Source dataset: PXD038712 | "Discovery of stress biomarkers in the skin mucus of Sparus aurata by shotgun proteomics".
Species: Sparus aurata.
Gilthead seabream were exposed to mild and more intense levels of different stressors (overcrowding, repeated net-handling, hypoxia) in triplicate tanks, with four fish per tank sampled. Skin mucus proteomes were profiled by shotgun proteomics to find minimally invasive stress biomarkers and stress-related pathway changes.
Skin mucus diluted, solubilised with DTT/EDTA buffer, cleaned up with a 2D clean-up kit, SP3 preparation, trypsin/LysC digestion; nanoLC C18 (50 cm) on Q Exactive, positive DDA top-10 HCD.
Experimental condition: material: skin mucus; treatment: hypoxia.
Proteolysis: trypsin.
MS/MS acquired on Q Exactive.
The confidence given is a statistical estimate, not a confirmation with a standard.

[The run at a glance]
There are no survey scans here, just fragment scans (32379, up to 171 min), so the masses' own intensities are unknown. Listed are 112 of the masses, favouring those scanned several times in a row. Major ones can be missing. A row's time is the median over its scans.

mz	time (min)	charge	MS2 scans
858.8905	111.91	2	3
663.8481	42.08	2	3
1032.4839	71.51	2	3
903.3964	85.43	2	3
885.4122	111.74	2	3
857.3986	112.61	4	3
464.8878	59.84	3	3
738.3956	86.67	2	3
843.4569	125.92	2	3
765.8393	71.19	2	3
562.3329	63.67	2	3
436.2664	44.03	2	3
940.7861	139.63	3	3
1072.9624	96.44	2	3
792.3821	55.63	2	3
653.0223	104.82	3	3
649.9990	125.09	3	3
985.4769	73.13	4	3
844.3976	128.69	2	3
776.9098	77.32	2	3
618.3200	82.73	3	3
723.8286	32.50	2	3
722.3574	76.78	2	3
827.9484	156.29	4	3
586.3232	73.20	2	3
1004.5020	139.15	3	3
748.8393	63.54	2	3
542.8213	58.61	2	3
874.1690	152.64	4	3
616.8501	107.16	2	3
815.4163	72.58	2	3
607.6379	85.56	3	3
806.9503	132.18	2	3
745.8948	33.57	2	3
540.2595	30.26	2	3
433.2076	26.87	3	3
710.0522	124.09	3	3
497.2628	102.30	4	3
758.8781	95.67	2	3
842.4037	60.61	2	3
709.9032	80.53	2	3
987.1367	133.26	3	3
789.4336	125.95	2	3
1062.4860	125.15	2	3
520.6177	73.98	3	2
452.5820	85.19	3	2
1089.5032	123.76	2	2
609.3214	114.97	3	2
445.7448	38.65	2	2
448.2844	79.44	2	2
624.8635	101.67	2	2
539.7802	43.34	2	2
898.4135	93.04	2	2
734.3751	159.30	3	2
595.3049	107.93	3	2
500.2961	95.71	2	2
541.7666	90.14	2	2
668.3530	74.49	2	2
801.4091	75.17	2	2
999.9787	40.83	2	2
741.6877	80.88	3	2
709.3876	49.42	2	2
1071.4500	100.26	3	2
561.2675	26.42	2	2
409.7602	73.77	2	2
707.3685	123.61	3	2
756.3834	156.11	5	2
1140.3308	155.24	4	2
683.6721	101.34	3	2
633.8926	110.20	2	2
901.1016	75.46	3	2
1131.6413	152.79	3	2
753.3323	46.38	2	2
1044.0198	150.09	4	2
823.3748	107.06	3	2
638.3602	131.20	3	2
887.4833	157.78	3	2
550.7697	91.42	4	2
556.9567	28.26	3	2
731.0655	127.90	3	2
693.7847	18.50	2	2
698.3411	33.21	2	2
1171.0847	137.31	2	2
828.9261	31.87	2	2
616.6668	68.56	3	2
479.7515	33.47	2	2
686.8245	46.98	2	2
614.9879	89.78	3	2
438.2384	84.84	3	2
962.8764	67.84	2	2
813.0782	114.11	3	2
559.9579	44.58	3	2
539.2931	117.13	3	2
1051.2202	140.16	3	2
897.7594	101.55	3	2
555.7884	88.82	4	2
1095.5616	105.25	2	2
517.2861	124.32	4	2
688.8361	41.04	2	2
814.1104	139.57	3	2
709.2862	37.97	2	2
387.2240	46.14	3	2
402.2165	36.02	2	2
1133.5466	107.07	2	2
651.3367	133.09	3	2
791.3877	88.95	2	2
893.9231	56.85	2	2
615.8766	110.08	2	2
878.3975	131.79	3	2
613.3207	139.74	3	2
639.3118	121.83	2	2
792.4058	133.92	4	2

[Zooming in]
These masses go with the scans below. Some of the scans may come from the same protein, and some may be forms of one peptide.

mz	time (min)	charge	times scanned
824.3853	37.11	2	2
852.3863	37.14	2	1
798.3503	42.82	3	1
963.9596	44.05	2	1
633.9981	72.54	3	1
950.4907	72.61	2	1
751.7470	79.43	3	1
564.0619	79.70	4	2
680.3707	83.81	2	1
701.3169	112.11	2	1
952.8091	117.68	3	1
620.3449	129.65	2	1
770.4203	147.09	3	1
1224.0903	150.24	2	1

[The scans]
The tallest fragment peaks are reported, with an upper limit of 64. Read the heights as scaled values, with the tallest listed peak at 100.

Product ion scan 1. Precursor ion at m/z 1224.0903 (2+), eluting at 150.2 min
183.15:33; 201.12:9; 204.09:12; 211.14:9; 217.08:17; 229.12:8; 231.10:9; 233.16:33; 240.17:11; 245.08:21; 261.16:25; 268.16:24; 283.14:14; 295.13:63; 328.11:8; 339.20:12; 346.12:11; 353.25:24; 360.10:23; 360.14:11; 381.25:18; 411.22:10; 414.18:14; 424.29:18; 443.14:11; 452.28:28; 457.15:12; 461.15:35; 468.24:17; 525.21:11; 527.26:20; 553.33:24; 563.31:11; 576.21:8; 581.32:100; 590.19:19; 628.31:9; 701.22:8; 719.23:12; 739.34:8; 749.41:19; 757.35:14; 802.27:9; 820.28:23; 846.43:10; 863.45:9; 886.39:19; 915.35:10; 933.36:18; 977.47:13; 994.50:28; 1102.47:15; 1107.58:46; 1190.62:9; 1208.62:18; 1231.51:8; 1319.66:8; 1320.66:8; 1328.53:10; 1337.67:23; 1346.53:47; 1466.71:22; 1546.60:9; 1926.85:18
Potential peptides:
- LGPIAEPANMLTEETDEDLLFE (strong)
Protein: V-type proton ATPase subunit D (ATP6V1D, A0A671UAG9)
Peaks accounted for:
m/z 295.13: y2
m/z 268.16: b3
m/z 381.25: b4
m/z 452.28: b5
m/z 581.32: b6
m/z 749.41: b8
m/z 863.45: b9
m/z 994.50: b10
m/z 1107.58: b11
m/z 1208.62: b12
m/z 1337.67: b13
m/z 1466.71: b14
m/z 1926.85: b18
m/z 563.31: b6-H2O
m/z 846.43: b9-NH3
m/z 977.47: b10-NH3
m/z 1190.62: b12-H2O
m/z 1319.66: b13-H2O
m/z 240.17: a3
m/z 353.25: a4
m/z 424.29: a5
m/z 553.33: a6
m/z 183.15: internal-PI-CO
m/z 201.12: internal-DL-CO
m/z 211.14: internal-PI
m/z 217.08: internal-TD
m/z 229.12: internal-DL
m/z 231.10: internal-TE
m/z 233.16: internal-LF-CO
m/z 245.08: internal-DE
m/z 261.16: internal-LF
m/z 283.14: internal-PAN
m/z 328.11: internal-ETD-H2O
m/z 339.20: internal-GPIA
m/z 346.12: internal-ETD
m/z 360.10: internal-DED
m/z 360.14: internal-TEE
m/z 411.22: internal-PIAE
m/z 414.18: internal-PANM
m/z 461.15: internal-TDED
m/z 527.26: internal-PANML
m/z 628.31: internal-PANMLT
m/z 1320.66: b13-H2O isotope

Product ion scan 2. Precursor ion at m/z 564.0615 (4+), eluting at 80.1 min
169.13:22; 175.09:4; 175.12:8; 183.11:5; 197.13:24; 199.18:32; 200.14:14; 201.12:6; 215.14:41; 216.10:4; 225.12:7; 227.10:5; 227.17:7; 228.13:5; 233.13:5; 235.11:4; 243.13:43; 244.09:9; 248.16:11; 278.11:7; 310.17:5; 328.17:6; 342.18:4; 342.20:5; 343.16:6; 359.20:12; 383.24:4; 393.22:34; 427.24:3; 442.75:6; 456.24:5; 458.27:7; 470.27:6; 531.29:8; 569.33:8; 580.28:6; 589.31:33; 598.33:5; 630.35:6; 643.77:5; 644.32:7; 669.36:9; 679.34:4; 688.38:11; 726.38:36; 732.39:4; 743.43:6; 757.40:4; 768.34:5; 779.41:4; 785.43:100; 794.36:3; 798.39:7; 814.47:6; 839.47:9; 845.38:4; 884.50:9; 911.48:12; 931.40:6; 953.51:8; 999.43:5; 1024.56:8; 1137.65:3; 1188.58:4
Potential peptides:
- IINEVKPTEIYNLGAQSHVK (very strong)
Protein: GDP-mannose 4,6 dehydratase (GMDS, A0A671VVN5)
Peaks accounted for:
m/z 383.24: y3
m/z 470.27: y4
m/z 598.33: y5
m/z 669.36: y6
m/z 726.38: y7
m/z 839.47: y8
m/z 953.51: y9
m/z 227.17: b2
m/z 569.33: b5
m/z 1024.56: b9
m/z 1137.65: b10
m/z 199.18: a2

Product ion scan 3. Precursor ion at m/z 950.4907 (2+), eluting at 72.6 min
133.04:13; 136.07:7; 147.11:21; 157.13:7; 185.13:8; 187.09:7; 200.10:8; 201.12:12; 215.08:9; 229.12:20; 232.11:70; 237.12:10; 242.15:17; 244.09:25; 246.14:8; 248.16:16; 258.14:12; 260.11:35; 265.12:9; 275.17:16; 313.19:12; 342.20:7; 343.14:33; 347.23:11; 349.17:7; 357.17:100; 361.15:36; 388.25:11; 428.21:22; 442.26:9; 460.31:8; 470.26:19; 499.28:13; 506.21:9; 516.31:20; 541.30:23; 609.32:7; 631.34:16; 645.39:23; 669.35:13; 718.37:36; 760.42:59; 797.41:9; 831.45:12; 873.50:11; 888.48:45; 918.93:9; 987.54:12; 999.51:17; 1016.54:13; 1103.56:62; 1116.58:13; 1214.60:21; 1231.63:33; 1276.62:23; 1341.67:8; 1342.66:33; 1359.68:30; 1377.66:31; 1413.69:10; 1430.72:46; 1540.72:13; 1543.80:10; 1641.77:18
Potential peptides:
- LDQLAQQSQGLSDQLQK (very strong)
Protein: Golgin A2 (GOLGA2, A0A671V0P9)
Peaks accounted for:
m/z 147.11: y1
m/z 275.17: y2
m/z 388.25: y3
m/z 516.31: y4
m/z 631.34: y5
m/z 718.37: y6
m/z 831.45: y7
m/z 888.48: y8
m/z 1016.54: y9
m/z 1103.56: y10
m/z 1231.63: y11
m/z 1359.68: y12
m/z 1430.72: y13
m/z 1543.80: y14
m/z 229.12: b2
m/z 357.17: b3
m/z 470.26: b4
m/z 541.30: b5
m/z 669.35: b6
m/z 797.41: b7
m/z 258.14: y2-NH3
m/z 499.28: y4-NH3
m/z 999.51: y9-NH3
m/z 1214.60: y11-NH3
m/z 1341.67: y12-H2O
m/z 1342.66: y12-NH3
m/z 1413.69: y13-NH3
m/z 201.12: a2
m/z 442.26: a4
m/z 157.13: internal-LA-CO
m/z 185.13: internal-LA
m/z 200.10: internal-AQ
m/z 242.15: internal-QL
m/z 244.09: internal-DQ
m/z 313.19: internal-QLA
m/z 428.21: internal-DQLA

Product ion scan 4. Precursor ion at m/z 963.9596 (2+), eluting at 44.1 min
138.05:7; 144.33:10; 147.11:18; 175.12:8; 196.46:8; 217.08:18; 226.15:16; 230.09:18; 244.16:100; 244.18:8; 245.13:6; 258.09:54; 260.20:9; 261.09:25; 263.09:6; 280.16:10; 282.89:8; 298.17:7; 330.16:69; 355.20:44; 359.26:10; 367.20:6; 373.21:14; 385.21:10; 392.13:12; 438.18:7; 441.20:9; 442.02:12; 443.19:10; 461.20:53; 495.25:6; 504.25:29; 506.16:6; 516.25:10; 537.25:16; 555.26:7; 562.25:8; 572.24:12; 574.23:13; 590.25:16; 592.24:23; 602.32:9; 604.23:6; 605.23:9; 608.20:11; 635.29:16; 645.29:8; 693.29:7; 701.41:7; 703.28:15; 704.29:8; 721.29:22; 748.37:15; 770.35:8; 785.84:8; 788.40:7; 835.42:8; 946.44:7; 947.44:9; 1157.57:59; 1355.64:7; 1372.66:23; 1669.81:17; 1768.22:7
Potential peptides: no confident match

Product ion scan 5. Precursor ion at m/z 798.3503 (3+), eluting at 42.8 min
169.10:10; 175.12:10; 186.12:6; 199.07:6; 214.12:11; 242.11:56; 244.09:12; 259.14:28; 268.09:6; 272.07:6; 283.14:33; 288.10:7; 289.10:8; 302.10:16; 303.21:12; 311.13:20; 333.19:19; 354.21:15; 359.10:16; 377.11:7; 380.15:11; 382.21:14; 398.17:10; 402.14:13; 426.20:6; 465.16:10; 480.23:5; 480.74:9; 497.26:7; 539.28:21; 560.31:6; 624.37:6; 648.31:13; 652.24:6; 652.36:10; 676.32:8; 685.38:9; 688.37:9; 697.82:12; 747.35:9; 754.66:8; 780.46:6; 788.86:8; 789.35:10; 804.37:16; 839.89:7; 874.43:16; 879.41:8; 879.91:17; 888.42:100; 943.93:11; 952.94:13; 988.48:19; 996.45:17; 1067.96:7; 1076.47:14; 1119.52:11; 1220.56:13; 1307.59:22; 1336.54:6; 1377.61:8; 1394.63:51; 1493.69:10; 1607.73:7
Potential peptides:
- [Acetyl]-AQC[Carbamidomethyl]SEPANVSSTMNGEQQERK (very strong)
Protein: GDP-mannose 4,6 dehydratase (GMDS, A0A671VVN5)
Peaks accounted for:
m/z 303.21: y2
m/z 560.31: y4
m/z 688.37: y5
m/z 874.43: y7
m/z 988.48: y8
m/z 1119.52: y9
m/z 1220.56: y10
m/z 1307.59: y11
m/z 1394.63: y12
m/z 697.82: y12^2+
m/z 1493.69: y13
m/z 747.35: y13^2+
m/z 1607.73: y14
m/z 804.37: y14^2+
m/z 839.89: y15^2+
m/z 888.42: y16^2+
m/z 952.94: y17^2+
m/z 996.45: y18^2+
m/z 1076.47: y19^2+
m/z 242.11: b2
m/z 402.14: b3
m/z 1377.61: y12-NH3
m/z 879.41: y16-H2O^2+
m/z 879.91: y16-NH3^2+
m/z 943.93: y17-H2O^2+
m/z 1067.96: y19-NH3^2+
m/z 214.12: a2
m/z 169.10: internal-PA
m/z 283.14: internal-PAN
m/z 289.10: internal-QC[Carbamidomethyl]
m/z 359.10: internal-C[Carbamidomethyl]SE-H2O
m/z 377.11: internal-C[Carbamidomethyl]SE
m/z 382.21: internal-PANV

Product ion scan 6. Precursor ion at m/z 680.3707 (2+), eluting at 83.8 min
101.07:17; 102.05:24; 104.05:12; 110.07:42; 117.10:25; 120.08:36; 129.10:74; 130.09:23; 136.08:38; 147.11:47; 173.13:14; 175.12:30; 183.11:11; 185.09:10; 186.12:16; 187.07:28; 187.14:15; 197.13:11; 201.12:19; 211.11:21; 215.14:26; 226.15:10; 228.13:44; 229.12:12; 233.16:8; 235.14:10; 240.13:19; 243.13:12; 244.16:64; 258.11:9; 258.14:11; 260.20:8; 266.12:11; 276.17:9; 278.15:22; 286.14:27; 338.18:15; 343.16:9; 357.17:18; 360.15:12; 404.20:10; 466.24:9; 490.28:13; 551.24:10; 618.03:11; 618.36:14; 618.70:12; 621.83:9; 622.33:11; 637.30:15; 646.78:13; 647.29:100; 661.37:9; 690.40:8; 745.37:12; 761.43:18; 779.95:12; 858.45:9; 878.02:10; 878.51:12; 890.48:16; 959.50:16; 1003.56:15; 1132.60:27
Potential peptides:
- VQELEASITELK (very strong)
Protein: Golgin A2 (GOLGA2, A0A671V0P9)
Peaks accounted for:
m/z 147.11: y1
m/z 260.20: y2
m/z 490.28: y4
m/z 690.40: y6
m/z 761.43: y7
m/z 890.48: y8
m/z 1003.56: y9
m/z 1132.60: y10
m/z 228.13: b2
m/z 357.17: b3
m/z 129.10: y1-H2O
m/z 130.09: y1-NH3
m/z 621.83: y11-H2O^2+
m/z 211.11: b2-NH3
m/z 101.07: Q immonium
m/z 102.05: E immonium
m/z 622.33: y11-H2O^2+ isotope

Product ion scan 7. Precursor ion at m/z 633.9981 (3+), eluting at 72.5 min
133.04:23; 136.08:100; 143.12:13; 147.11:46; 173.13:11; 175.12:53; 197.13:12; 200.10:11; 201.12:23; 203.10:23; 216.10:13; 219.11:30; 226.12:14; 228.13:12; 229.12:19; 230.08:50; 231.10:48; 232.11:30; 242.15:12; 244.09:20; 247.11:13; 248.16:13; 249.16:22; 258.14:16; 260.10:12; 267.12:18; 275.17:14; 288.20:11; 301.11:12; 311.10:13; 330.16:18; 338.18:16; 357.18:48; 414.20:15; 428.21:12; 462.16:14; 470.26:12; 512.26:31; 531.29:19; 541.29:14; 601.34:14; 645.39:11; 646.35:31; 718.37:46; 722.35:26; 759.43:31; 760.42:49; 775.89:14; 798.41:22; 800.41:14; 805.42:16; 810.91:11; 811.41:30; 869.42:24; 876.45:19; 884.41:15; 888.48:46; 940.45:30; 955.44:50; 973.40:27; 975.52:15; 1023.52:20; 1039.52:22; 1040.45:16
The same neutral mass as scan 3, in a different charge state and at about the same time. Recurring here: scan 3's b2, b3, b4, b5, y1, y2, y6 and y8.
Potential peptides:
- LDQLAQQSQGLSDQLQK (very strong)
Protein: Golgin A2 (GOLGA2, A0A671V0P9)
Peaks accounted for:
m/z 147.11: y1
m/z 275.17: y2
m/z 718.37: y6
m/z 888.48: y8
m/z 229.12: b2
m/z 357.18: b3
m/z 470.26: b4
m/z 541.29: b5
m/z 258.14: y2-NH3
m/z 201.12: a2

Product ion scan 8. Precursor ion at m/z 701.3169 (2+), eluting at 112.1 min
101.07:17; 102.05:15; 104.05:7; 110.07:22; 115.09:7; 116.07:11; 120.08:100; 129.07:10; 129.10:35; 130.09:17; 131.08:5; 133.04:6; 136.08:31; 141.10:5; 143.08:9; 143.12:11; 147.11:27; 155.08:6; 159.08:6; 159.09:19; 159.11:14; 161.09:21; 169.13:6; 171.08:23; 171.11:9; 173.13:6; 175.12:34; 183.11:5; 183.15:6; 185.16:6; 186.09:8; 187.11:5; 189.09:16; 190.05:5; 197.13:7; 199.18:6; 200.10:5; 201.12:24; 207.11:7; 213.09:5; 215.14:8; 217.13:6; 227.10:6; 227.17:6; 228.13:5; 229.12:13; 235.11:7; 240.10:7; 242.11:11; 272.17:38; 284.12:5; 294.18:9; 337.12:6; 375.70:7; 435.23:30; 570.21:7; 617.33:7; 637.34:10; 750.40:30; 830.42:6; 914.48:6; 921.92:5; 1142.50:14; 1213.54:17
Potential peptides: none found

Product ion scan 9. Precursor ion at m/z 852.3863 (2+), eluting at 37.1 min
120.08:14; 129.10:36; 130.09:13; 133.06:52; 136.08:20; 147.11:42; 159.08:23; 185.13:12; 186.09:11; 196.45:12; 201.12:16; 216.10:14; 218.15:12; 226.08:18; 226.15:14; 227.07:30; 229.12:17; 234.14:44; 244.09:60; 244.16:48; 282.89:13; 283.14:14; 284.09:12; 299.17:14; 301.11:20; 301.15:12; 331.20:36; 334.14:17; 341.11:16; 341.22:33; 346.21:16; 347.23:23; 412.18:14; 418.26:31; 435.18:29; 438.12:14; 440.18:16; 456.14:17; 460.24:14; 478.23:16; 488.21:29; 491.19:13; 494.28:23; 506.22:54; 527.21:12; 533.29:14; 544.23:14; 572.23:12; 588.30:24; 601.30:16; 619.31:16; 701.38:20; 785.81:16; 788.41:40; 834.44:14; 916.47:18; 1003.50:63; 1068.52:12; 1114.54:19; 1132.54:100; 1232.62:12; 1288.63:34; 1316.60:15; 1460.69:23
Potential peptides:
- DQGDGVESQSLQESPK (very strong)
Protein: Golgin A2 (GOLGA2, A0A671V0P9)
Peaks accounted for:
m/z 147.11: y1
m/z 244.16: y2
m/z 331.20: y3
m/z 460.24: y4
m/z 588.30: y5
m/z 701.38: y6
m/z 788.41: y7
m/z 916.47: y8
m/z 1003.50: y9
m/z 1132.54: y10
m/z 1288.63: y12
m/z 1460.69: y14
m/z 244.09: b2
m/z 301.11: b3
m/z 572.23: b6
m/z 129.10: y1-H2O
m/z 130.09: y1-NH3
m/z 226.15: y2-H2O
m/z 1114.54: y10-H2O
m/z 226.08: b2-H2O
m/z 227.07: b2-NH3
m/z 284.09: b3-NH3
m/z 456.14: b5-NH3
m/z 216.10: a2
m/z 544.23: a6
m/z 186.09: internal-QG
m/z 201.12: internal-SL
m/z 229.12: internal-VE

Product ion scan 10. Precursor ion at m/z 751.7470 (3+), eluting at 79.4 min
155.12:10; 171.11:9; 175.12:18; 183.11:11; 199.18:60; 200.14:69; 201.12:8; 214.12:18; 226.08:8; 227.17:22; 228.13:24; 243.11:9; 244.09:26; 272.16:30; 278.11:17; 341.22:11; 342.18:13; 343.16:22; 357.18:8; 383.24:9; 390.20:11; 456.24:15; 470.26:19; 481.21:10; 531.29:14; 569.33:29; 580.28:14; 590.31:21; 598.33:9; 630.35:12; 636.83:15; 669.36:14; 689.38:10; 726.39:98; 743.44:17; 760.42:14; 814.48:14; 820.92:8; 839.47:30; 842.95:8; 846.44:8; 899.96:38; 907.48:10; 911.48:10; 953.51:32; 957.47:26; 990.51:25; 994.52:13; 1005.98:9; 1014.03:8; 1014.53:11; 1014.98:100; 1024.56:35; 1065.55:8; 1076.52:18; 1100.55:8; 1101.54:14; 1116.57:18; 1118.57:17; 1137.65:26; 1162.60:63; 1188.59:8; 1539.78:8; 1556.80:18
Same neutral mass as scan 2, in a different charge state. The peaks in common include that scan's b9, b10, y3, y5, y6, y7, y8 and y9.
Potential peptides:
- IINEVKPTEIYNLGAQSHVK (very strong)
Protein: GDP-mannose 4,6 dehydratase (GMDS, A0A671VVN5)
Peaks accounted for:
m/z 383.24: y3
m/z 598.33: y5
m/z 669.36: y6
m/z 726.39: y7
m/z 839.47: y8
m/z 953.51: y9
m/z 1116.57: y10
m/z 1556.80: y14
m/z 842.95: y15^2+
m/z 1014.03: y18^2+
m/z 227.17: b2
m/z 341.22: b3
m/z 569.33: b5
m/z 1024.56: b9
m/z 1137.65: b10
m/z 1539.78: y14-NH3
m/z 199.18: a2
m/z 343.16: internal-NEV
m/z 357.18: internal-INE
m/z 456.24: internal-INEV
m/z 1014.53: y18^2+ isotope

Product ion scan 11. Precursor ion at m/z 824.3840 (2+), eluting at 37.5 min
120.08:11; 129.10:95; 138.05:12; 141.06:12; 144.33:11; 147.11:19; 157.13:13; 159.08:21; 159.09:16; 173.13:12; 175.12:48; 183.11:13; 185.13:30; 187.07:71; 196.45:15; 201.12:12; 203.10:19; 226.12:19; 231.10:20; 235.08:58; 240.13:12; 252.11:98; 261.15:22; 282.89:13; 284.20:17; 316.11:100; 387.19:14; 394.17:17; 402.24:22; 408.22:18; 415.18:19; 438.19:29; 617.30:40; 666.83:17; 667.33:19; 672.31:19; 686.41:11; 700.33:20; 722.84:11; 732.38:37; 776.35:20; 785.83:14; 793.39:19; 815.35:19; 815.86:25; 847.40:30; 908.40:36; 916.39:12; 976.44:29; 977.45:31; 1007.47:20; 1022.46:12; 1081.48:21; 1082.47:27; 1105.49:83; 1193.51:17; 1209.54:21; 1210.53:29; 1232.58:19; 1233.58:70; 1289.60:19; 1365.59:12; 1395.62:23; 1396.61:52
Potential peptides:
- GEEVKEEDC[Carbamidomethyl]LANVR (very strong)
Protein: Glycolipid transfer protein b (LOC115592749, A0A671XTK3)
Peaks accounted for:
m/z 175.12: y1
m/z 732.38: y6
m/z 847.40: y7
m/z 976.44: y8
m/z 1105.49: y9
m/z 1233.58: y10
m/z 617.30: y10^2+
m/z 666.83: y11^2+
m/z 187.07: b2
m/z 316.11: b3
m/z 415.18: b4
m/z 672.31: b6
m/z 916.39: b8
m/z 159.08: a2
m/z 387.19: a4
m/z 667.33: y11^2+ isotope
m/z 977.45: y8 isotope

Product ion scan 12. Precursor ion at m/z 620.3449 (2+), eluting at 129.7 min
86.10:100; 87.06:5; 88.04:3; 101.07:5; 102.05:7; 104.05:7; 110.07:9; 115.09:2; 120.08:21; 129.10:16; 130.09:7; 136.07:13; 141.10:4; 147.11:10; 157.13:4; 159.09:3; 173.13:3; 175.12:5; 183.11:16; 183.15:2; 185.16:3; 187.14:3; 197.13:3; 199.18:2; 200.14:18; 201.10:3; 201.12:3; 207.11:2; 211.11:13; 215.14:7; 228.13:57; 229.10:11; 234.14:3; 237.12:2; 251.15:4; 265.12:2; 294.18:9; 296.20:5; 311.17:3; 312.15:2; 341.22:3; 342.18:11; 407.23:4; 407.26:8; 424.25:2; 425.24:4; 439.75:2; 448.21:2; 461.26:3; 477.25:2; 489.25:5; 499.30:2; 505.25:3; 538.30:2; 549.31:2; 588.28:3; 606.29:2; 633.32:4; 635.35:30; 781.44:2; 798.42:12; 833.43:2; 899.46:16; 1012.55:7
Potential peptides:
- LNITYPMLFK (very strong)
Protein: Ubiquitin recognition factor in ER-associated degradation protein 1 (UFD1, A0A671TFY7)
Peaks accounted for:
m/z 147.11: y1
m/z 294.18: y2
m/z 407.26: y3
m/z 538.30: y4
m/z 635.35: y5
m/z 798.42: y6
m/z 899.46: y7
m/z 1012.55: y8
m/z 228.13: b2
m/z 341.22: b3
m/z 129.10: y1-H2O
m/z 130.09: y1-NH3
m/z 211.11: b2-NH3
m/z 424.25: b4-H2O
m/z 425.24: b4-NH3
m/z 200.14: a2
m/z 187.14: internal-IT-CO
m/z 197.13: internal-IT-H2O
m/z 201.10: internal-PM-CO
m/z 215.14: internal-IT
m/z 229.10: internal-PM
m/z 237.12: internal-TY-CO
m/z 265.12: internal-TY
m/z 342.18: internal-PML
m/z 489.25: internal-PMLF
m/z 505.25: internal-YPML
m/z 86.10: L/I immonium
m/z 87.06: N immonium
m/z 104.05: M immonium
m/z 120.08: F immonium
m/z 136.07: Y immonium

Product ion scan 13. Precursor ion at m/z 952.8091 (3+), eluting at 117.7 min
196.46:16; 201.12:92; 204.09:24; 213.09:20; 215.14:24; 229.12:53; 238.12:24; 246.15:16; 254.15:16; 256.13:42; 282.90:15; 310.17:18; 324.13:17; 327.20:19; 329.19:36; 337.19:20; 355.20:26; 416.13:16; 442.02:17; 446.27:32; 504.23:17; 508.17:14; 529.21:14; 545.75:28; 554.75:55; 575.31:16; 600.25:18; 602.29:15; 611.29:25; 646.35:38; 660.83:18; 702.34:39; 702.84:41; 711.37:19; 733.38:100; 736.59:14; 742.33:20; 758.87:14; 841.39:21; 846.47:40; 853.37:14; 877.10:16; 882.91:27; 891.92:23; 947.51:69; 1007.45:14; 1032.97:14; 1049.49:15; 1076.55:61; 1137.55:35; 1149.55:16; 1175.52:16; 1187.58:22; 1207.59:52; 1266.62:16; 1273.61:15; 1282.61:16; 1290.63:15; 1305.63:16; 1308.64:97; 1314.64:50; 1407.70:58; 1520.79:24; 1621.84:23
Potential peptides:
- VEPGTVSANDQHTIVTMETLSAESIAR (very strong)
Protein: Sp1 transcription factor (SP1, A0A671Y697)
Peaks accounted for:
m/z 246.15: y2
m/z 446.27: y4
m/z 575.31: y5
m/z 646.35: y6
m/z 733.38: y7
m/z 846.47: y8
m/z 947.51: y9
m/z 1076.55: y10
m/z 1207.59: y11
m/z 1308.64: y12
m/z 1407.70: y13
m/z 1520.79: y14
m/z 1621.84: y15
m/z 1137.55: y21^2+
m/z 1314.64: y25^2+
m/z 229.12: b2
m/z 1290.63: y12-H2O
m/z 1305.63: y25-H2O^2+
m/z 201.12: a2
m/z 215.14: internal-TI
m/z 238.12: internal-PGT-H2O
m/z 256.13: internal-PGT
m/z 355.20: internal-PGTV

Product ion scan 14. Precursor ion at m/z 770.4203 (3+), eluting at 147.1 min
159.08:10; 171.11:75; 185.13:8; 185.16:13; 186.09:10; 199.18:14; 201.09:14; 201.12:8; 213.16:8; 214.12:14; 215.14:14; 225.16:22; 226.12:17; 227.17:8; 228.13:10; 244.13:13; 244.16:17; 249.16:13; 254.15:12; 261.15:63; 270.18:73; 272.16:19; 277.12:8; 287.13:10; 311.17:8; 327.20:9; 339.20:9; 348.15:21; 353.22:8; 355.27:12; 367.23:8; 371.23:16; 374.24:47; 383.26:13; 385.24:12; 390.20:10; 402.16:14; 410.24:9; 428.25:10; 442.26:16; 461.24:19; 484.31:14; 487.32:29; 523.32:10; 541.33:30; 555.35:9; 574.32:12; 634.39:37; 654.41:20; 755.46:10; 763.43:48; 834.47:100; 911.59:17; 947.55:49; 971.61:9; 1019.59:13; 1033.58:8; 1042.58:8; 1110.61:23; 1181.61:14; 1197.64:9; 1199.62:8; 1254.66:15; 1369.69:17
Potential peptides:
- VAVITGITGQDGSYLAEFLLNK (very strong)
Protein: GDP-mannose 4,6 dehydratase (GMDS, A0A671VVN5)
Peaks accounted for:
m/z 261.15: y2
m/z 374.24: y3
m/z 487.32: y4
m/z 244.16: y4^2+
m/z 634.39: y5
m/z 763.43: y6
m/z 834.47: y7
m/z 947.55: y8
m/z 1110.61: y9
m/z 1197.64: y10
m/z 1254.66: y11
m/z 1369.69: y12
m/z 171.11: b2
m/z 270.18: b3
m/z 383.26: b4
m/z 484.31: b5
m/z 541.33: b6
m/z 654.41: b7
m/z 755.46: b8
m/z 1199.62: b13
m/z 244.13: y2-NH3
m/z 523.32: b6-H2O
m/z 1181.61: b13-H2O
m/z 355.27: a4
m/z 159.08: internal-TG
m/z 185.13: internal-LA
m/z 185.16: internal-VI-CO
m/z 186.09: internal-GQ
m/z 199.18: internal-LL-CO
m/z 201.09: internal-AE
m/z 213.16: internal-VI
m/z 215.14: internal-IT
m/z 227.17: internal-LL
m/z 228.13: internal-LN
m/z 254.15: internal-ITG-H2O
m/z 272.16: internal-ITG
m/z 277.12: internal-EF
m/z 287.13: internal-TGQ
m/z 348.15: internal-AEF
m/z 371.23: internal-VITG
m/z 385.24: internal-AVIT
m/z 390.20: internal-EFL
m/z 402.16: internal-TGQD
m/z 461.24: internal-LAEF

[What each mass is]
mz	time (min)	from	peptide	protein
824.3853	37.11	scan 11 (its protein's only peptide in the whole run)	GEEVKEEDC[Carbamidomethyl]LANVR	Glycolipid transfer protein b (A0A671XTK3) (rests on one peptide)
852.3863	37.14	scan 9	DQGDGVESQSLQESPK	GOLGA2
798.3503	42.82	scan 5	[Acetyl]-AQC[Carbamidomethyl]SEPANVSSTMNGEQQERK	GMDS
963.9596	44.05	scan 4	unknown	-
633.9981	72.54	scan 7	LDQLAQQSQGLSDQLQK	GOLGA2
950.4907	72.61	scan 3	LDQLAQQSQGLSDQLQK	GOLGA2
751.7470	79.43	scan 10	IINEVKPTEIYNLGAQSHVK	GMDS
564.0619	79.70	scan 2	IINEVKPTEIYNLGAQSHVK	GMDS
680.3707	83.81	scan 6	VQELEASITELK	GOLGA2
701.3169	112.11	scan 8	unknown	-
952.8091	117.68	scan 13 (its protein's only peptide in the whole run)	VEPGTVSANDQHTIVTMETLSAESIAR	SP1 (rests on one peptide)
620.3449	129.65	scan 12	LNITYPMLFK	UFD1
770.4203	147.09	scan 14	VAVITGITGQDGSYLAEFLLNK	GMDS
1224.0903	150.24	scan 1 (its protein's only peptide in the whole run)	LGPIAEPANMLTEETDEDLLFE	ATP6V1D (rests on one peptide)

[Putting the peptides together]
- Scans 2, 5, 10 and 14: 3 peptides of GDP-mannose 4,6 dehydratase (GMDS, A0A671VVN5). These scans cover residues 2-44 and 94-113 of its 370 residues.
- Scans 3, 6, 7 and 9: 3 peptides of Golgin A2 (GOLGA2, A0A671V0P9). These scans cover residues 226-242, 478-489 and 758-773 of its 1106 residues.